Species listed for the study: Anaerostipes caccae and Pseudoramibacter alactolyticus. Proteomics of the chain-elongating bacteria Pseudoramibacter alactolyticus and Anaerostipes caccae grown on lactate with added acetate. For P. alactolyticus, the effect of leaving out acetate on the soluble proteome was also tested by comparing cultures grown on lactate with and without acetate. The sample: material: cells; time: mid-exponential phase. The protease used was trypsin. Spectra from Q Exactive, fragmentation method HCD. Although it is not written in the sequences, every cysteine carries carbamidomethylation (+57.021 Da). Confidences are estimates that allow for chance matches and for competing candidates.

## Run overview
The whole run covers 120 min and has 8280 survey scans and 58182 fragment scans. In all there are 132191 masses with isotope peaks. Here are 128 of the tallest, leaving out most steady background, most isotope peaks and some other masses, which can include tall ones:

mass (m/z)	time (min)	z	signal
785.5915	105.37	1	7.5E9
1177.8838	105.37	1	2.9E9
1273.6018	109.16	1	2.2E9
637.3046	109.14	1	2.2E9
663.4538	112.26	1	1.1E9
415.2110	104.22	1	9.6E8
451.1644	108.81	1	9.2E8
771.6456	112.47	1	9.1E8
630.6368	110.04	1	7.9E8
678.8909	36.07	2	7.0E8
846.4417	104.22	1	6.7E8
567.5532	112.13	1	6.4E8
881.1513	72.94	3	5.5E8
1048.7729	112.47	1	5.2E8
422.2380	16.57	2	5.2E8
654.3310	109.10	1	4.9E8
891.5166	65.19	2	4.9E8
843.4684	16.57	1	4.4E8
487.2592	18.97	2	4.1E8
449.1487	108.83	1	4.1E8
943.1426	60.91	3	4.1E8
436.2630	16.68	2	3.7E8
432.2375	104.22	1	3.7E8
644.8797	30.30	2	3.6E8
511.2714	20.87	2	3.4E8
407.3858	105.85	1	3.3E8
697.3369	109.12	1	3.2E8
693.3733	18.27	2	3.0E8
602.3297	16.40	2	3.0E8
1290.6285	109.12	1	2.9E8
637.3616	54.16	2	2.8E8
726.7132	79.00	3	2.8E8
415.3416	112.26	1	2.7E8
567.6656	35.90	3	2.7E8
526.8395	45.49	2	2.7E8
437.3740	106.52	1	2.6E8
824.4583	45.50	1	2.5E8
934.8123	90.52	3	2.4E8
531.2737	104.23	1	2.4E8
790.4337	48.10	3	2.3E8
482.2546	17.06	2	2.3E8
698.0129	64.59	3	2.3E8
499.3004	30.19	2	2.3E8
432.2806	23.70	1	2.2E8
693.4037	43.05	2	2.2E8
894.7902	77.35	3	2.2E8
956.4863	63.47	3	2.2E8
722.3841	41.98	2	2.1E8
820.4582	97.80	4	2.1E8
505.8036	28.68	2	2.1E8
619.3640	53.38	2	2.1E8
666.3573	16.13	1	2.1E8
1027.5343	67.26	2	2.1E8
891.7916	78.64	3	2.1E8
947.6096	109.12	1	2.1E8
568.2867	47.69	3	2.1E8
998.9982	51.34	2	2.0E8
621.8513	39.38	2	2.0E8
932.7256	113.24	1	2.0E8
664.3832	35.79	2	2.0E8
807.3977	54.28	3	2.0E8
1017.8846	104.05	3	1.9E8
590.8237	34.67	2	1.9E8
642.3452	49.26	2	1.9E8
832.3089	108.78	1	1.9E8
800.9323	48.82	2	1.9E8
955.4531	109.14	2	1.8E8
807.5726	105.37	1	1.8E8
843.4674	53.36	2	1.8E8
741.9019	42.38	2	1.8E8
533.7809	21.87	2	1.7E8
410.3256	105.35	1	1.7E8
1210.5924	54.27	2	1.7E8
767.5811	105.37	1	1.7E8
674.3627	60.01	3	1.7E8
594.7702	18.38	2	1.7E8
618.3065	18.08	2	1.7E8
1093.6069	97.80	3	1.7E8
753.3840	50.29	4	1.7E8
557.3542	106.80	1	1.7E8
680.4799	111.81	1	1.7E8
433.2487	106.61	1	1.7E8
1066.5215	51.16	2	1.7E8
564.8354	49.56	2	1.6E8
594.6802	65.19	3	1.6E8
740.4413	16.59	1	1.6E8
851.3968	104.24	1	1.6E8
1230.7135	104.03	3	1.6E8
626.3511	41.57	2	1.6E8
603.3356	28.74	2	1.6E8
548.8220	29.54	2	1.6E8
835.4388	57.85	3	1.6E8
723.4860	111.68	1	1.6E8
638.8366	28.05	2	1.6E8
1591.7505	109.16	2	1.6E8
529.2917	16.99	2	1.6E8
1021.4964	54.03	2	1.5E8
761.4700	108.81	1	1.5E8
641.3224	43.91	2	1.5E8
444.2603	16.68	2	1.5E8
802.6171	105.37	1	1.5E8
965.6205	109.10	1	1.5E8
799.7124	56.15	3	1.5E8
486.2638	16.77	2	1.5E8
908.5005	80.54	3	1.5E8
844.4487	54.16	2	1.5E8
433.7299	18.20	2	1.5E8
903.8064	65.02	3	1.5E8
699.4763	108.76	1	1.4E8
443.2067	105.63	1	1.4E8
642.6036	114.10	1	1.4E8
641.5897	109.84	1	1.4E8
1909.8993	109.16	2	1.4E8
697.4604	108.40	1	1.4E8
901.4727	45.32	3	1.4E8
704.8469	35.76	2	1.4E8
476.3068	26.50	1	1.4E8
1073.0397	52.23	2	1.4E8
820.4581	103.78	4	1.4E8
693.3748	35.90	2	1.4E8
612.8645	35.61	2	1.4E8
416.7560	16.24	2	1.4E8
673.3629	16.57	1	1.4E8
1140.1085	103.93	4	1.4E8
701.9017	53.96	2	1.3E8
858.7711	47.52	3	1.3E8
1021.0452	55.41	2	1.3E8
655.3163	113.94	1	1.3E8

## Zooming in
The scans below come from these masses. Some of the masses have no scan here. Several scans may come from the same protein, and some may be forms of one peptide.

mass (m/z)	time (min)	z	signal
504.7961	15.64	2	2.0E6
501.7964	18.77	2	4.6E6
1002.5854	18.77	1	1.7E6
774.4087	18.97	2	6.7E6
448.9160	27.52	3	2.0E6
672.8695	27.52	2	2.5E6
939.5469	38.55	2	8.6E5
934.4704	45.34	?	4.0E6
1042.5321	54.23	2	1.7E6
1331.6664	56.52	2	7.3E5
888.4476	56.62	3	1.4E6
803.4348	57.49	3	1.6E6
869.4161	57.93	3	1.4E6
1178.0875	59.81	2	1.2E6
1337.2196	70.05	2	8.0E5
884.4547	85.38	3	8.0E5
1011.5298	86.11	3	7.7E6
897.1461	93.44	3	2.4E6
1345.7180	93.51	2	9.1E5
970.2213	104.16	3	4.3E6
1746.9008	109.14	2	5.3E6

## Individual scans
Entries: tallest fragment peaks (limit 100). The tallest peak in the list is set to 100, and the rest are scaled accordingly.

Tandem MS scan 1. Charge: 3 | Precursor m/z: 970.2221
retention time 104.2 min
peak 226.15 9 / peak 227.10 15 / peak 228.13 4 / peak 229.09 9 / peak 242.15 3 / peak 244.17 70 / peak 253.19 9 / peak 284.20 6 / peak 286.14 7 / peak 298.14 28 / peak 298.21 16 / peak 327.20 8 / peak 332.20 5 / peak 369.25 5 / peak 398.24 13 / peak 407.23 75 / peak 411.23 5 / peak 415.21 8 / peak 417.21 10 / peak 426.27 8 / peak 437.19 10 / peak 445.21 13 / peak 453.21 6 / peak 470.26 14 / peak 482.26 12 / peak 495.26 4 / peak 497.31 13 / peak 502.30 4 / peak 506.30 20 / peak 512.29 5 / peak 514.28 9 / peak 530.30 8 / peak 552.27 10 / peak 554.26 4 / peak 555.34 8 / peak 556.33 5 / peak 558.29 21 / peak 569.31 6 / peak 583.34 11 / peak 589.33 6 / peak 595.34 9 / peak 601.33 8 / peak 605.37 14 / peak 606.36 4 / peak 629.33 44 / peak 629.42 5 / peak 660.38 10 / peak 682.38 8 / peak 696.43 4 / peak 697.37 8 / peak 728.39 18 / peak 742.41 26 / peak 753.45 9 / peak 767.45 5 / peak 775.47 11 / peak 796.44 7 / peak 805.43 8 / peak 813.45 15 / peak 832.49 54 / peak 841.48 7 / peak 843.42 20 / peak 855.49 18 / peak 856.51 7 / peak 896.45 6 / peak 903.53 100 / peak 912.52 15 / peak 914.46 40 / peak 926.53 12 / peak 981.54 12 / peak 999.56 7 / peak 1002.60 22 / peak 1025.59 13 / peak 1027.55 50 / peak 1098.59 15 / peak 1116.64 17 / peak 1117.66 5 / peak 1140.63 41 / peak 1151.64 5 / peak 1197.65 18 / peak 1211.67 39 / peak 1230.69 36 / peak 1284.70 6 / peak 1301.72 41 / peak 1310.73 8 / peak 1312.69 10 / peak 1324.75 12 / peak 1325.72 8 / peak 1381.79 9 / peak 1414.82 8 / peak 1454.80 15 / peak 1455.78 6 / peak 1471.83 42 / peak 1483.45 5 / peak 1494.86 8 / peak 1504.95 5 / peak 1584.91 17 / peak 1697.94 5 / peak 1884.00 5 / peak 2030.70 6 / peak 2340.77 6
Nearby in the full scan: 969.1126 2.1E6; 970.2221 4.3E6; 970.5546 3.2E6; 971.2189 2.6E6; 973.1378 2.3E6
Possible sequences: {"IAIPEAFLAVDAIIGIANNVAGGLVVYPK": "near certain, 99%"}
Source protein: Adenylosuccinate lyase (purB, E6MGQ6)
Annotated peaks: 226.15 = y2-H2O, 227.10 = int. PE, 228.13 = int. VAG, 229.09 = int. NN, 242.15 = int. GIA, 244.17 = y2, 284.20 = int. LAV, 286.14 = int. AVD, 298.14 = int. PEA, 298.21 = b3, 327.20 = int. GGLV, 332.20 = int. AFL, 369.25 = int. GLVV, 407.23 = y3, 445.21 = int. PEAF, 506.30 = y4, 558.29 = int. PEAFL, 595.34 = b6, 605.37 = y5, 629.33 = int. PEAFLA, 742.41 = b7, 775.47 = y7, 832.49 = y8, 855.49 = b8, 903.53 = y9, 926.53 = b9, 1002.60 = y10, 1025.59 = b10, 1116.64 = y11, 1140.63 = b11, 1211.67 = b12, 1230.69 = y12, 1284.70 = y13-NH3, 1301.72 = y13, 1324.75 = b13, 1414.82 = y14, 1454.80 = y15-NH3, 1471.83 = y15, 1494.86 = b15, 1584.91 = y16

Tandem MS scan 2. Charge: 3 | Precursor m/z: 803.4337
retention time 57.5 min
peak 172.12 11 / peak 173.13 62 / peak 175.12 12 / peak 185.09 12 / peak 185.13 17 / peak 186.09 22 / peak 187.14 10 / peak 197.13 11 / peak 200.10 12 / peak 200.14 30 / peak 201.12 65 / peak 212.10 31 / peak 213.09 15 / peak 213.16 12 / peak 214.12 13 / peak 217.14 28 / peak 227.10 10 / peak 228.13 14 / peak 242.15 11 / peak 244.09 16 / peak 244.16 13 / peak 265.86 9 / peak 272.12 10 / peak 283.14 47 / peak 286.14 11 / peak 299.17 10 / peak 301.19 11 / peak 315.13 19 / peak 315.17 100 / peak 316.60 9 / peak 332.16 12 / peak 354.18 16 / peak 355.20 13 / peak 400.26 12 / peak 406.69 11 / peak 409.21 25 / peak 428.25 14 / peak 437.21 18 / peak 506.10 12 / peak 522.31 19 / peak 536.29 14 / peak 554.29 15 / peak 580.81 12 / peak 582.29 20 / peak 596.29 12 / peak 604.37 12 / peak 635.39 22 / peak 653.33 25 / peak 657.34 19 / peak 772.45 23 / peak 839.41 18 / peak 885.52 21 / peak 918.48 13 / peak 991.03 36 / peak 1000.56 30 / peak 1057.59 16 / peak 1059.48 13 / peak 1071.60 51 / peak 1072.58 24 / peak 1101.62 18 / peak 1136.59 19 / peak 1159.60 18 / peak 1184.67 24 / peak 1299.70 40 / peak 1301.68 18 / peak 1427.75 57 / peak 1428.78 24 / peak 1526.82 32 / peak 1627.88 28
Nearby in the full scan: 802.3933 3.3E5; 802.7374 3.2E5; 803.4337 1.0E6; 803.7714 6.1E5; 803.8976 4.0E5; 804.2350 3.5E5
Possible sequences: {"TVNLPNAATVQDIADIHLLAYR": "near certain, 99%"}
Source protein: Vitamin B12-dependent ribonucleotide reductase (HMP0721_0651, E6MF68)
Annotated peaks: 173.13 = a2, 175.12 = y1, 185.13 = int. IA, 186.09 = int. NA, 200.14 = int. NL-CO, 201.12 = b2, 212.10 = int. PN, 214.12 = int. VN, 228.13 = int. NL, 244.09 = int. QD, 283.14 = int. PNA, 315.17 = b3, 354.18 = int. PNAA, 409.21 = y3, 428.25 = b4, 437.21 = int. ADIH, 522.31 = y4, 554.29 = int. PNAATV, 635.39 = y5, 772.45 = y6, 885.52 = y7, 991.03 = y18++, 1000.56 = y8, 1071.60 = y9, 1184.67 = y10, 1299.70 = y11, 1427.75 = y12, 1526.82 = y13, 1627.88 = y14

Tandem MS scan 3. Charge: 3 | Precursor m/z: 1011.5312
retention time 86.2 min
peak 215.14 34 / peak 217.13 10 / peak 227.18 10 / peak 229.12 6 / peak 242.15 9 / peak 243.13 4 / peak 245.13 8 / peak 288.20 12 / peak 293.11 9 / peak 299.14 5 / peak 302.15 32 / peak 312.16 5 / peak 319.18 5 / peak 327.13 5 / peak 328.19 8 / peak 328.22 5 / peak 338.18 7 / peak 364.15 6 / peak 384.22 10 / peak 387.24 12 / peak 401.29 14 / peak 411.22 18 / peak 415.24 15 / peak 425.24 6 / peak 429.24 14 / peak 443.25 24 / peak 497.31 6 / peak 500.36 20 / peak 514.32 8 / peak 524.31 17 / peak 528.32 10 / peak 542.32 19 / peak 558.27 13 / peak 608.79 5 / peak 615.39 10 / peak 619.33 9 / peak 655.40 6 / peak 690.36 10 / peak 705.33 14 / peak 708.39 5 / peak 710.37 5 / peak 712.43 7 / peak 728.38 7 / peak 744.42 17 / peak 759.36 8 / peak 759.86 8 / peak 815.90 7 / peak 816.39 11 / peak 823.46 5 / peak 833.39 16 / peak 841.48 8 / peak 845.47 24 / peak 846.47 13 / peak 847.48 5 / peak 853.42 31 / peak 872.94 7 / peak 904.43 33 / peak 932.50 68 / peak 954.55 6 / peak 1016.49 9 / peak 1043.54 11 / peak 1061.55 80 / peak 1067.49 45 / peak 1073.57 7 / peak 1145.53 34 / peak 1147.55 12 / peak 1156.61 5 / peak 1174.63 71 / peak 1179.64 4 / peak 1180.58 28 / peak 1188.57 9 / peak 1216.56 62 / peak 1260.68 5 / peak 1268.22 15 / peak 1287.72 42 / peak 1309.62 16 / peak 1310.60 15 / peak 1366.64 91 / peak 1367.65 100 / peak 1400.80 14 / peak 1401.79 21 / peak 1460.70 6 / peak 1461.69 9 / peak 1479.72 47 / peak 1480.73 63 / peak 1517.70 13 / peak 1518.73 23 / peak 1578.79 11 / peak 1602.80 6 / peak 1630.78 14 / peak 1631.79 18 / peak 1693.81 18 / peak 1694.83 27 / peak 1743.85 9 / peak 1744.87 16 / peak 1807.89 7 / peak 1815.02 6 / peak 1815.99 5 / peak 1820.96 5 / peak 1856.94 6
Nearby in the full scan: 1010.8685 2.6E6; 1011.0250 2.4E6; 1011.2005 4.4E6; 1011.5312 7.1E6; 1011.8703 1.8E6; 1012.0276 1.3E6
Possible sequences: {"ADRYIAYYEAPFGLLLLESTEDVLLR selected as M+2": "near certain, 99%"}
Source protein: Methylated-DNA--protein-cysteine methyltransferase (HMP0721_1878, E6MIP3)
Annotated peaks: 288.20 = y2, 302.15 = int. PFG, 328.19 = int. DVL, 364.15 = int. YEA, 401.29 = y3, 415.24 = int. PFGL, 443.25 = int. LLES, 500.36 = y4, 528.32 = int. PFGLL, 608.79 = b10++, 615.39 = y5, 619.33 = b5, 690.36 = b6, 744.42 = y6, 759.36 = b13++, 759.86 = b13++ iso1, 815.90 = b14++, 816.39 = b14++ iso1, 845.47 = y7, 853.42 = b7, 932.50 = y8, 1016.49 = b8, 1043.54 = y9-H2O, 1061.55 = y9, 1145.53 = b9, 1156.61 = y10-H2O, 1174.63 = y10, 1188.57 = a10, 1216.56 = b10, 1287.72 = y11, 1400.80 = y12, 1460.70 = b12, 1517.70 = b13, 1602.80 = a14, 1630.78 = b14, 1631.79 = b14 iso1, 1743.85 = b15, 1815.02 = y16, 1856.94 = b16

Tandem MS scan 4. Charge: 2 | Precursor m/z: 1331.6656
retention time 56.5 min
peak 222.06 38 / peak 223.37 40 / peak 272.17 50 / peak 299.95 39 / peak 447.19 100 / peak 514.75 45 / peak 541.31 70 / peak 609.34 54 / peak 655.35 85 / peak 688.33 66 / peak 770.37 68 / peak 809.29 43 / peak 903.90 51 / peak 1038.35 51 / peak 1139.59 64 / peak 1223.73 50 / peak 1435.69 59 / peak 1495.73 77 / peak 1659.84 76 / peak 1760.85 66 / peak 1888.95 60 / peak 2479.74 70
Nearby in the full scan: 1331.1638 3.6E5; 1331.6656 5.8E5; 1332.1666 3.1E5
Possible sequences: {"TIPYGEIQTYQDIANAIDNPTAPR selected as M+1": "very likely, 85%", "another sequence or form": "long shot, 15%"}
Source protein: Methylated-DNA--protein-cysteine methyltransferase (HMP0721_1878, E6MIP3)
Annotated peaks: 272.17 = y2, 447.19 = int. PYGE, 541.31 = y5, 655.35 = y6, 688.33 = int. PYGEIQ, 770.37 = y7, 1139.59 = y11, 1495.73 = y14, 1760.85 = b16-H2O

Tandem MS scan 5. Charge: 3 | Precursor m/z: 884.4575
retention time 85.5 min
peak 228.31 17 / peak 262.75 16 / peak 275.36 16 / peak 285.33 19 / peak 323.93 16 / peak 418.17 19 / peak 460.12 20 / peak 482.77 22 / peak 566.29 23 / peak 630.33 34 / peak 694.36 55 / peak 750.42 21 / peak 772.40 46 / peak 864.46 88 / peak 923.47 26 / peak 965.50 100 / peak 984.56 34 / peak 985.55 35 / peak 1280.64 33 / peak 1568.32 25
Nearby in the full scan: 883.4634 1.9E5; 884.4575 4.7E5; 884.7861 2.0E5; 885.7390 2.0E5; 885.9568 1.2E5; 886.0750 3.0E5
Possible sequences: {"AGAAM(+15.99)VIAALVAEGESEVTGLQYIDR selected as M+1": "very likely, 90%"}
Source protein: UDP-N-acetylglucosamine 1-carboxyvinyltransferase (murA, E6MIQ0)
Annotated peaks: 418.17 = b5, 566.29 = y4, 630.33 = b7, 694.36 = y5, 772.40 = b9, 864.46 = y7, 965.50 = y8, 984.56 = b11, 1280.64 = y11

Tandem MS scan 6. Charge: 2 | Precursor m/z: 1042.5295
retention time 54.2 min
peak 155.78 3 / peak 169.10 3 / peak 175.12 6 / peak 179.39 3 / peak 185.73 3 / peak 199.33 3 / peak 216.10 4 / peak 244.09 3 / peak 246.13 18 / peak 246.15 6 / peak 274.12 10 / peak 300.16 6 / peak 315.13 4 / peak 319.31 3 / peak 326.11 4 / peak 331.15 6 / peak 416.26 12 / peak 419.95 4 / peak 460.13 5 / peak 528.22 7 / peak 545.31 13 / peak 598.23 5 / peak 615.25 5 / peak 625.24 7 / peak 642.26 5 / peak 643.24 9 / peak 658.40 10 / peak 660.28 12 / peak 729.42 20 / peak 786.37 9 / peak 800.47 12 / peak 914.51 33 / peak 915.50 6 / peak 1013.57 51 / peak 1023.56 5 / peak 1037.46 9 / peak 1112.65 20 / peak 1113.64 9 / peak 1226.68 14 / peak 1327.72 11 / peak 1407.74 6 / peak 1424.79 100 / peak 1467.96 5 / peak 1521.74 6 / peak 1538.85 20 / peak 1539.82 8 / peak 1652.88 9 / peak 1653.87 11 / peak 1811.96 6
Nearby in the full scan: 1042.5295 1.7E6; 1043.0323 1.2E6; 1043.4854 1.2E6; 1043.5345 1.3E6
Possible sequences: {"CLGTNNPTNVVNAAIEGLAR": "near certain, 99%"}
Source protein: Small ribosomal subunit protein uS5 (rpsE, E6MHK9)
Annotated peaks: 175.12 = y1, 216.10 = int. TN, 246.13 = a2, 246.15 = y2, 274.12 = b2, 300.16 = int. IEG, 331.15 = b3, 416.26 = y4, 528.22 = b5-H2O, 545.31 = y5, 642.26 = b6-H2O, 643.24 = b6-NH3, 658.40 = y6, 660.28 = b6, 729.42 = y7, 800.47 = y8, 914.51 = y9, 1013.57 = y10, 1112.65 = y11, 1226.68 = y12, 1327.72 = y13, 1407.74 = y14-NH3, 1424.79 = y14, 1521.74 = b15-H2O, 1538.85 = y15, 1652.88 = y16

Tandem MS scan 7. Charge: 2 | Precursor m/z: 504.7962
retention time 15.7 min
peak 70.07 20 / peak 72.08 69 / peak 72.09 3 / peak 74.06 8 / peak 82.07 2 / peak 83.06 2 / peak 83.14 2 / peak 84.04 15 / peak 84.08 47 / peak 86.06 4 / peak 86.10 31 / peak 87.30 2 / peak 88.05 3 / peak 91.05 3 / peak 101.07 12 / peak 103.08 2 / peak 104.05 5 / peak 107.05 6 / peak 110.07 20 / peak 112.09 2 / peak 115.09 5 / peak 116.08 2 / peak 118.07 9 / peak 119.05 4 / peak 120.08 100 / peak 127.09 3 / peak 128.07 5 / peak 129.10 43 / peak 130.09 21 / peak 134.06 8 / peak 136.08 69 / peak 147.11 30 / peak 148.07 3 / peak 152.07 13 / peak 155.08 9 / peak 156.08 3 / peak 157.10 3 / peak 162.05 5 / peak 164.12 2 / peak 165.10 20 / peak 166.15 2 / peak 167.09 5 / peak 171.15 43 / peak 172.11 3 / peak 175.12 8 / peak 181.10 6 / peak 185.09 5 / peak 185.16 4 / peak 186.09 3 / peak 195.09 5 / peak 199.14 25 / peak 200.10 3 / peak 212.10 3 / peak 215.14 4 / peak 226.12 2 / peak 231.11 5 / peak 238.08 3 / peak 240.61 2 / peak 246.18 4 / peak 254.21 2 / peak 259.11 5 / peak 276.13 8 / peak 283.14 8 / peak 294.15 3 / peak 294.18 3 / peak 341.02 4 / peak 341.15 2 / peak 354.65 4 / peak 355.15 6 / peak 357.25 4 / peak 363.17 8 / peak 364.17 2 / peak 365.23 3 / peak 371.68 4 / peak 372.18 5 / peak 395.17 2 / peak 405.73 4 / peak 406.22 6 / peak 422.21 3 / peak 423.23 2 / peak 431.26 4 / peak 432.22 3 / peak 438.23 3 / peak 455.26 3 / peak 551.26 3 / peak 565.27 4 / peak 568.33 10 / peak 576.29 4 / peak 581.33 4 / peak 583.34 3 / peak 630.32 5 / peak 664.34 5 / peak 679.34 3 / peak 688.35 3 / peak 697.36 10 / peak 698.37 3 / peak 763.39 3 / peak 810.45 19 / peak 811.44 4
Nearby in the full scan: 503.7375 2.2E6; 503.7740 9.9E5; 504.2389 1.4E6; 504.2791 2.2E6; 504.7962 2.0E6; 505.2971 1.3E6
Possible sequences: {"VVIEHGQVK": "very likely, 90%"}
Source protein: UDP-N-acetylglucosamine 1-carboxyvinyltransferase (murA, E6MIQ0)
Annotated peaks: 72.08 = imm(V), 84.04 = imm(E-H2O), 84.08 = imm(K-NH3), 86.10 = imm(L/I), 101.07 = imm(Q), 110.07 = imm(H), 129.10 = y1-H2O, 130.09 = y1-NH3, 147.11 = y1, 171.15 = a2, 199.14 = b2, 246.18 = y2, 405.73 = y7++, 422.21 = int. HGQV, 423.23 = b8-NH3++, 431.26 = y4, 455.26 = y8++, 568.33 = y5, 679.34 = y6-H2O, 697.36 = y6, 810.45 = y7

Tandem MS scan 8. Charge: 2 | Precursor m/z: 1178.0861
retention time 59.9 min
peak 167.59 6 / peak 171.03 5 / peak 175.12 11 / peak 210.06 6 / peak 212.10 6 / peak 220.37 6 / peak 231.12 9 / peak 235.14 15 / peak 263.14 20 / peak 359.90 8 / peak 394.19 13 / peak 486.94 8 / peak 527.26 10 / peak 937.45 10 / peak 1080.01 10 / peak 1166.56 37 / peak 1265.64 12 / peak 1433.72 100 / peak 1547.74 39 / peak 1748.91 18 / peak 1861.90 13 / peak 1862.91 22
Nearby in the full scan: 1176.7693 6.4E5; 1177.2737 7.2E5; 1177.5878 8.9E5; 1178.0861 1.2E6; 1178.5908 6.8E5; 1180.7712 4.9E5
Possible sequences: {"YVMVNSLNPAVTQATQWFER selected as M+1": "very likely, 85%", "another sequence or form": "long shot, 15%"}
Source protein: Adenylosuccinate lyase (purB, E6MGQ6)
Annotated peaks: 175.12 = y1, 212.10 = int. NP, 231.12 = int. VM, 235.14 = a2, 263.14 = b2, 394.19 = b3, 937.45 = y7, 1166.56 = y9, 1265.64 = y10, 1433.72 = y12, 1547.74 = y13, 1861.90 = y16, 1862.91 = y16 iso1

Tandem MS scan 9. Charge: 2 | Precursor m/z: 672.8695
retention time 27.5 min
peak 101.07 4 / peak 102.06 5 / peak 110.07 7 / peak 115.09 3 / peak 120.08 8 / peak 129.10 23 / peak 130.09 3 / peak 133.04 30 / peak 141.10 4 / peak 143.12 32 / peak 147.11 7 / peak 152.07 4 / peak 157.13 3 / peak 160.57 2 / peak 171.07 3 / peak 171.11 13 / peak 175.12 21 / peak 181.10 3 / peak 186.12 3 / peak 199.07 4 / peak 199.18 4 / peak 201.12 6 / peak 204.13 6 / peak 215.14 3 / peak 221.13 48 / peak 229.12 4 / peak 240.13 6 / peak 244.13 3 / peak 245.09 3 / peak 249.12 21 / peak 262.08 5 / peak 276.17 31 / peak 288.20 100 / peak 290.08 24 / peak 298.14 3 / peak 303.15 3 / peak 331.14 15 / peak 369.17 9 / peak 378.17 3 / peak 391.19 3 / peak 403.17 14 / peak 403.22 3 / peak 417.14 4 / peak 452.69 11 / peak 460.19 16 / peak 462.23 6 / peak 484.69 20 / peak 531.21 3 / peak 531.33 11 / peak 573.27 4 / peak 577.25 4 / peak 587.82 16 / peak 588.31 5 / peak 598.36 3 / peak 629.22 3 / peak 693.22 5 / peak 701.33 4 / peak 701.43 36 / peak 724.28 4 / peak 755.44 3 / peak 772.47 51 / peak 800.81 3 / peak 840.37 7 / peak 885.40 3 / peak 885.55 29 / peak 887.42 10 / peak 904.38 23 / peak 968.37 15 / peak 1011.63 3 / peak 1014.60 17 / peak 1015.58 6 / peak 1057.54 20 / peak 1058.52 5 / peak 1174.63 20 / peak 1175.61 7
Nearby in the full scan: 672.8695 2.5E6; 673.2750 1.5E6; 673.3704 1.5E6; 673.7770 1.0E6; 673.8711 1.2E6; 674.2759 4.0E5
Possible sequences: {"AVCELAGIKDIR": "near certain, 99%"}
Source protein: Small ribosomal subunit protein uS5 (rpsE, E6MHK9)
Annotated peaks: 102.06 = imm(E), 133.04 = imm(C(cam)), 143.12 = a2, 171.11 = b2, 175.12 = y1, 201.12 = int. DI-CO, 229.12 = int. DI, 244.13 = int. KD, 262.08 = int. CE-CO, 288.20 = y2, 290.08 = int. CE, 303.15 = a3, 331.14 = b3, 403.17 = int. CEL, 460.19 = b4, 531.33 = y4, 573.27 = b5, 587.82 = y10++, 701.33 = b7, 701.43 = y6, 755.44 = y7-NH3, 772.47 = y7, 885.55 = y8, 1014.60 = y9, 1057.54 = b10, 1174.63 = y10

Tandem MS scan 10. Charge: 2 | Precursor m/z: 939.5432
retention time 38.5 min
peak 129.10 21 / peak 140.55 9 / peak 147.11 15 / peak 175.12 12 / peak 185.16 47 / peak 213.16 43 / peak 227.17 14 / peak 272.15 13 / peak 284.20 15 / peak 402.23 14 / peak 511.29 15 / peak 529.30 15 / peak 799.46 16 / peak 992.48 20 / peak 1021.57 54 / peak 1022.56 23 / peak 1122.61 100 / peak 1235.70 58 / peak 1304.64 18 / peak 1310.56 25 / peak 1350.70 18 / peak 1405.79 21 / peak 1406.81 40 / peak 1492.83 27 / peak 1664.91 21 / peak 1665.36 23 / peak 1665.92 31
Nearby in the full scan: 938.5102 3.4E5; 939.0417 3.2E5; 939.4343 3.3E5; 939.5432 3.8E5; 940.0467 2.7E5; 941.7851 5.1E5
Possible sequences: {"VIATSGLLTGYAGGVEIKK selected as M+1": "near certain, 99%"}
Source protein: Methylated-DNA--protein-cysteine methyltransferase (HMP0721_1878, E6MIP3)
Annotated peaks: 129.10 = y1-H2O, 147.11 = y1, 185.16 = a2, 213.16 = b2, 227.17 = int. LL, 284.20 = b3, 511.29 = y10++, 529.30 = b6, 1021.57 = y10, 1122.61 = y11, 1235.70 = y12, 1405.79 = y14, 1492.83 = y15, 1664.91 = y17, 1665.92 = y17 iso1

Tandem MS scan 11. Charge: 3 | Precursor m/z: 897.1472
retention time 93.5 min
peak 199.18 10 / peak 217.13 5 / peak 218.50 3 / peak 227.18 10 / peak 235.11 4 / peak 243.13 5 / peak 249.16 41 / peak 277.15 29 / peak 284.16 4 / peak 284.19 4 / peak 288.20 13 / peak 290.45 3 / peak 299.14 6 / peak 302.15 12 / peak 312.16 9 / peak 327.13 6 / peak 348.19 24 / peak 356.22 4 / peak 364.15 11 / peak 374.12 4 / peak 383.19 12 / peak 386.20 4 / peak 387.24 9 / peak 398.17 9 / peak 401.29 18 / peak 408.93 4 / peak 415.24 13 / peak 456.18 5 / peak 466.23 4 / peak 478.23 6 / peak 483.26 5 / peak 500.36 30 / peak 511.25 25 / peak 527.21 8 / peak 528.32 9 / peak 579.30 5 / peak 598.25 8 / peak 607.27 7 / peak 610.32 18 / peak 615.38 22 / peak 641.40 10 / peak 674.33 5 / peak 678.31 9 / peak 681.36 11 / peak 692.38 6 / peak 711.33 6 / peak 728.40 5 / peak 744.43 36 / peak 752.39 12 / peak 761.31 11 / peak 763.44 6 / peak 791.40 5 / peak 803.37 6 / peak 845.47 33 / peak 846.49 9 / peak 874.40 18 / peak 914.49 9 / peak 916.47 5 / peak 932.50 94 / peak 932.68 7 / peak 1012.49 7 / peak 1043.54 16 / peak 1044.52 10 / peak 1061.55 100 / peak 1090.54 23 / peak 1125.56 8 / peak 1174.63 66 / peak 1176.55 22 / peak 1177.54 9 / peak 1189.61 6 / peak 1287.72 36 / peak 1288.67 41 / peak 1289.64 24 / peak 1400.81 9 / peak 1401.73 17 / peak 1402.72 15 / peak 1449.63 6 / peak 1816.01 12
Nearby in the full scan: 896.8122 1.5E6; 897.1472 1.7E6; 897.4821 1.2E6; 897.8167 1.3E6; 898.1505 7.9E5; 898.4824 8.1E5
Possible sequences: {"YIAYYEAPFGLLLLESTEDVLLR selected as M+1": "near certain, 99%"}
Source protein: Methylated-DNA--protein-cysteine methyltransferase (HMP0721_1878, E6MIP3)
Annotated peaks: 199.18 = int. LL-CO, 227.18 = int. LL, 235.11 = int. AY, 243.13 = int. LE, 249.16 = a2, 277.15 = b2, 288.20 = y2, 299.14 = int. YY-CO, 302.15 = int. PFG, 327.13 = int. YY, 348.19 = b3, 356.22 = int. LLE, 364.15 = int. YEA, 398.17 = int. AYY, 401.29 = y3, 415.24 = int. PFGL, 456.18 = int. YYE, 483.26 = a4, 500.36 = y4, 511.25 = b4, 527.21 = int. AYYE, 528.32 = int. PFGLL, 579.30 = y10-NH3++, 615.38 = y5, 641.40 = int. PFGLLL, 744.43 = y6, 803.37 = b6, 845.47 = y7, 874.40 = b7, 914.49 = y8-H2O, 932.50 = y8, 1043.54 = y9-H2O, 1044.52 = y9-NH3, 1061.55 = y9, 1174.63 = y10, 1287.72 = y11, 1400.81 = y12

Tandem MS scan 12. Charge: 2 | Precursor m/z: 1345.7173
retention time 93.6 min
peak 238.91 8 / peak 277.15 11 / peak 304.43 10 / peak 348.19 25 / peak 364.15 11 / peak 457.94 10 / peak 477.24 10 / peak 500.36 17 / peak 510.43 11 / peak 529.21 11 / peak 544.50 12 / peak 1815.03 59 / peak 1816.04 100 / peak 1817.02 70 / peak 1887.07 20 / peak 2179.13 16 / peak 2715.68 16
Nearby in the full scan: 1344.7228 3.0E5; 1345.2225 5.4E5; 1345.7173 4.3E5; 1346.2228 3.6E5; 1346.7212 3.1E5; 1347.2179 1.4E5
Possible sequences: {"YIAYYEAPFGLLLLESTEDVLLR selected as M+2": "toss-up, 60%", "another sequence or form": "toss-up, 40%"}
Source protein: Methylated-DNA--protein-cysteine methyltransferase (HMP0721_1878, E6MIP3), if the peptide is right
Annotated peaks: 277.15 = b2, 348.19 = b3, 364.15 = int. YEA, 500.36 = y4, 1815.03 = y16, 1816.04 = y16 iso1

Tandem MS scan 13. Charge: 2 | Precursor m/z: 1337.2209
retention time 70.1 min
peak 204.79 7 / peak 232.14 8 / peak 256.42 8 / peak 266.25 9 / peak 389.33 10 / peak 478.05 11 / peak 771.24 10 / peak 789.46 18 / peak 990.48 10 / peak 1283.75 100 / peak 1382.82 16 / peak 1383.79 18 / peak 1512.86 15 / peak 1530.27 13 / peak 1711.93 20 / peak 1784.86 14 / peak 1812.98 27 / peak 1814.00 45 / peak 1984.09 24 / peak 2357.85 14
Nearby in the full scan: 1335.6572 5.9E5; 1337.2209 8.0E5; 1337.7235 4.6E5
Possible sequences: {"IVADGSFGITAEEVPGILNPALYIGR selected as M+1": "toss-up, 60%", "another sequence or form": "toss-up, 40%"}
Source protein: Adenylosuccinate lyase (purB, E6MGQ6), if the peptide is right
Annotated peaks: 232.14 = y2, 789.46 = y7, 1283.75 = y12, 1382.82 = y13, 1711.93 = y16, 1812.98 = y17

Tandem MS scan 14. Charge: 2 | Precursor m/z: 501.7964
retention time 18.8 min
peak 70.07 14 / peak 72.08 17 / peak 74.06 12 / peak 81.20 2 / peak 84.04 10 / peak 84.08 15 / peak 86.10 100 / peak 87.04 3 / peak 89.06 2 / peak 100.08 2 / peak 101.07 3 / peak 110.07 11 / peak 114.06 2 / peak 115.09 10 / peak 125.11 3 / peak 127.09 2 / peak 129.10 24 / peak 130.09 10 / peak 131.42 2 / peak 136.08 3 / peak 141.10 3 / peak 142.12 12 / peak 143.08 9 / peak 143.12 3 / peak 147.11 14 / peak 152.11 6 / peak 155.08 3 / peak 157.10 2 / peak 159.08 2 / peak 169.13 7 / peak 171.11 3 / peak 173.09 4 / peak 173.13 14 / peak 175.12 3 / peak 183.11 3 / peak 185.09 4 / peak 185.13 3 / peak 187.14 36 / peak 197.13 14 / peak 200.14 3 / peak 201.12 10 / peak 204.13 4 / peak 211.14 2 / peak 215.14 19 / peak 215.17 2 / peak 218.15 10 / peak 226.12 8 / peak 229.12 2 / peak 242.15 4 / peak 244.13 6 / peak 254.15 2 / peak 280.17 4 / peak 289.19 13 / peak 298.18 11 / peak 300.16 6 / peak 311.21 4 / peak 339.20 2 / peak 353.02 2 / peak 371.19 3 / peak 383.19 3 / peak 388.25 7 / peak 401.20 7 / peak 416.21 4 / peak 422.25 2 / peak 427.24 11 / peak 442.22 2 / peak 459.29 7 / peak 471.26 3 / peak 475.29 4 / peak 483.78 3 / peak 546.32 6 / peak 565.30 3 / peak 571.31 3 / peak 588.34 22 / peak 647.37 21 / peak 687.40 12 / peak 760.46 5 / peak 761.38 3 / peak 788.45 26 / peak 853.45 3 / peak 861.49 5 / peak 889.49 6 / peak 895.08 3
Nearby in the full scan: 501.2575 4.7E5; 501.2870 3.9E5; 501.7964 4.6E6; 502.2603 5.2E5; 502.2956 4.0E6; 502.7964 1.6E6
Possible sequences: {"LTTVEAVAAK": "near certain, 99%"}
Source protein: Small ribosomal subunit protein uS5 (rpsE, E6MHK9)
Annotated peaks: 72.08 = imm(V), 74.06 = imm(T), 84.04 = imm(E-H2O), 84.08 = imm(K-NH3), 86.10 = imm(L/I), 115.09 = int. AA-CO, 129.10 = y1-H2O, 130.09 = y1-NH3, 143.08 = int. AA, 143.12 = int. AV-CO, 147.11 = y1, 171.11 = int. AV, 187.14 = a2, 197.13 = b2-H2O, 200.14 = y2-H2O, 201.12 = y2-NH3, 215.14 = b2, 218.15 = y2, 229.12 = int. VE, 242.15 = int. AVA, 289.19 = y3, 298.18 = b3-H2O, 300.16 = int. VEA, 371.19 = int. EAVA, 388.25 = y4, 401.20 = int. TVEA, 459.29 = y5, 571.31 = y6-NH3, 588.34 = y6, 687.40 = y7, 788.45 = y8, 889.49 = y9

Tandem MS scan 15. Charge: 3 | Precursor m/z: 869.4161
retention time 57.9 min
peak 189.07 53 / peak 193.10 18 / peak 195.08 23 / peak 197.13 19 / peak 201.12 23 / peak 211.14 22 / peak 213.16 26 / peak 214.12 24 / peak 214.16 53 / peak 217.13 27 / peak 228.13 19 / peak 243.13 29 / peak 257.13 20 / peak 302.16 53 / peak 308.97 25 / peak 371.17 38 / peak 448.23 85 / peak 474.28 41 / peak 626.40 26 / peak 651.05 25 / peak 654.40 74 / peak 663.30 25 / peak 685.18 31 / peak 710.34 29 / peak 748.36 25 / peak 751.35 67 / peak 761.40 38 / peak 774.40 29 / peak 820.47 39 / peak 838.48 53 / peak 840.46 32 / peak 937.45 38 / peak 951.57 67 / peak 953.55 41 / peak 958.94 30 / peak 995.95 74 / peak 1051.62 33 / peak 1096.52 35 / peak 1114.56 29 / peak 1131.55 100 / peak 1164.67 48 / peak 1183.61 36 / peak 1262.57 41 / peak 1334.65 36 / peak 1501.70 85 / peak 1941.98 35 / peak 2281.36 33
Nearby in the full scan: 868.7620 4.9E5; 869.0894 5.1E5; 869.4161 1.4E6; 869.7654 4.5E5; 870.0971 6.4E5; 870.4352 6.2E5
Possible sequences: {"GMILSLGSQ(+0.98)TDPAAMGHNLFDCLR selected as M+1": "likely, 80%", "GMILSLGSQTDPAAMGHNLFDCLR selected as M+2": "long shot, 10%"}
The 1 Da shift has two readings: isotope or deamidation.
Source protein: Threonylcarbamoyl-AMP synthase (HMP0721_1536, E6MHQ1)
Annotated peaks under the best match: 189.07 = b2, 302.16 = b3, 371.17 = int. PAAM, 448.23 = y3, 710.34 = y5, 751.35 = y13++, 937.45 = y7, 995.95 = y18++, 1131.55 = y9, 1262.57 = y10, 1501.70 = y13

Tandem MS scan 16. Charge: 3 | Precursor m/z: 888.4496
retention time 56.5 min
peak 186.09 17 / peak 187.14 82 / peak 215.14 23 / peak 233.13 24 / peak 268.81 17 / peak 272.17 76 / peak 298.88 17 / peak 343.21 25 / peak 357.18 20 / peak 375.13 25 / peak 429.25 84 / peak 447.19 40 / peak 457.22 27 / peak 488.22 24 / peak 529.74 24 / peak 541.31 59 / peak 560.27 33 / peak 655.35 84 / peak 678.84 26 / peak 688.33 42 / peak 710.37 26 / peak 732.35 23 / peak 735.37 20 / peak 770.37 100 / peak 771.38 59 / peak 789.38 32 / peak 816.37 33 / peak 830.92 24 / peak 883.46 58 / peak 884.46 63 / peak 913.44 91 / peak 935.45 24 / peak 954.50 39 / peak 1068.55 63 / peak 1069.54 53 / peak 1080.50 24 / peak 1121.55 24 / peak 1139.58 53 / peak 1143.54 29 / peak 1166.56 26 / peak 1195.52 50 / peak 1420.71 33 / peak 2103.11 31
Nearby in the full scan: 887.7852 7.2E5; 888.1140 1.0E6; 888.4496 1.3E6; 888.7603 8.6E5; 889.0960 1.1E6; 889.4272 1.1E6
Possible sequences: {"TIPYGEIQTYQDIANAIDNPTAPR selected as M+2": "very likely, 90%"}
Source protein: Methylated-DNA--protein-cysteine methyltransferase (HMP0721_1878, E6MIP3)
Annotated peaks: 186.09 = int. AN, 187.14 = a2, 215.14 = b2, 272.17 = y2, 343.21 = y3, 357.18 = int. QDI, 447.19 = int. PYGE, 541.31 = y5, 560.27 = int. PYGEI, 655.35 = y6, 688.33 = int. PYGEIQ, 770.37 = y7, 883.46 = y8, 884.46 = b8-H2O, 935.45 = y17-H2O++, 954.50 = y9, 1068.55 = y10, 1121.55 = y11-H2O, 1139.58 = y11, 1166.56 = b10

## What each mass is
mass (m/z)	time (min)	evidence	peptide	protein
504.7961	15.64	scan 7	VVIEHGQVK	murA
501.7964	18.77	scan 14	LTTVEAVAAK	rpsE
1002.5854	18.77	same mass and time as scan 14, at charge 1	LTTVEAVAAK	rpsE
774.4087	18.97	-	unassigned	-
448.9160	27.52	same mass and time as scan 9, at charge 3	AVCELAGIKDIR	rpsE
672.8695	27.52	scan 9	AVCELAGIKDIR	rpsE
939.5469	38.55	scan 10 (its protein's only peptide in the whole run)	VIATSGLLTGYAGGVEIKK selected as M+1	Methylated-DNA--protein-cysteine methyltransferase (E6MIP3) (rests on one peptide)
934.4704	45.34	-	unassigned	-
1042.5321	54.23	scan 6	CLGTNNPTNVVNAAIEGLAR	rpsE
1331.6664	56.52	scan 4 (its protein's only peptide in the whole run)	TIPYGEIQTYQDIANAIDNPTAPR selected as M+1	Methylated-DNA--protein-cysteine methyltransferase (E6MIP3) (rests on one peptide)
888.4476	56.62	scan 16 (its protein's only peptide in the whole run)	TIPYGEIQTYQDIANAIDNPTAPR selected as M+2	Methylated-DNA--protein-cysteine methyltransferase (E6MIP3) (rests on one peptide)
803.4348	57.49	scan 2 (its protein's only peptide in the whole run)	TVNLPNAATVQDIADIHLLAYR	Vitamin B12-dependent ribonucleotide reductase (E6MF68) (rests on one peptide)
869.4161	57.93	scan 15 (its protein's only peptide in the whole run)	GMILSLGSQ(+0.98)TDPAAMGHNLFDCLR selected as M+1 (uncertain)	Threonylcarbamoyl-AMP synthase (E6MHQ1) (rests on one peptide)
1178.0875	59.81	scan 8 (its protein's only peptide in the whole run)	YVMVNSLNPAVTQATQWFER selected as M+1	purB (rests on one peptide)
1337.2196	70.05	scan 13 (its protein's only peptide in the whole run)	IVADGSFGITAEEVPGILNPALYIGR selected as M+1 (uncertain)	purB, if the peptide is right (rests on one peptide)
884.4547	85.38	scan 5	AGAAM(+15.99)VIAALVAEGESEVTGLQYIDR selected as M+1	murA
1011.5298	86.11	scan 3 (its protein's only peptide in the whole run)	ADRYIAYYEAPFGLLLLESTEDVLLR selected as M+2	Methylated-DNA--protein-cysteine methyltransferase (E6MIP3) (rests on one peptide)
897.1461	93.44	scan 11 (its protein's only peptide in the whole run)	YIAYYEAPFGLLLLESTEDVLLR selected as M+1	Methylated-DNA--protein-cysteine methyltransferase (E6MIP3) (rests on one peptide)
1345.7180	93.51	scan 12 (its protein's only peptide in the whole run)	YIAYYEAPFGLLLLESTEDVLLR selected as M+2 (uncertain)	Methylated-DNA--protein-cysteine methyltransferase (E6MIP3), if the peptide is right (rests on one peptide)
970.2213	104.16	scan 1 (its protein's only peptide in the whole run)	IAIPEAFLAVDAIIGIANNVAGGLVVYPK	purB (rests on one peptide)
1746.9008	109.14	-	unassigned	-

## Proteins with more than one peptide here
- Scans 1 and 8: 2 peptides of Adenylosuccinate lyase (purB, E6MGQ6). These scans cover residues 303-322 and 332-360 of its 478 residues. Scan 13 may belong here too.
- Scans 3, 4, 10, 11 and 16: 4 peptides of Methylated-DNA--protein-cysteine methyltransferase (HMP0721_1878, E6MIP3). These scans cover residues 2-27, 84-107 and 127-145 of its 158 residues. Scan 12 may belong here too.
- Scans 5 and 7: 2 peptides of UDP-N-acetylglucosamine 1-carboxyvinyltransferase (murA, E6MIQ0). These scans cover residues 139-147 and 374-399 of its 427 residues.
- Scans 6, 9 and 14: 3 peptides of Small ribosomal subunit protein uS5 (rpsE, E6MHK9). These scans cover residues 115-126 and 129-158 of its 168 residues.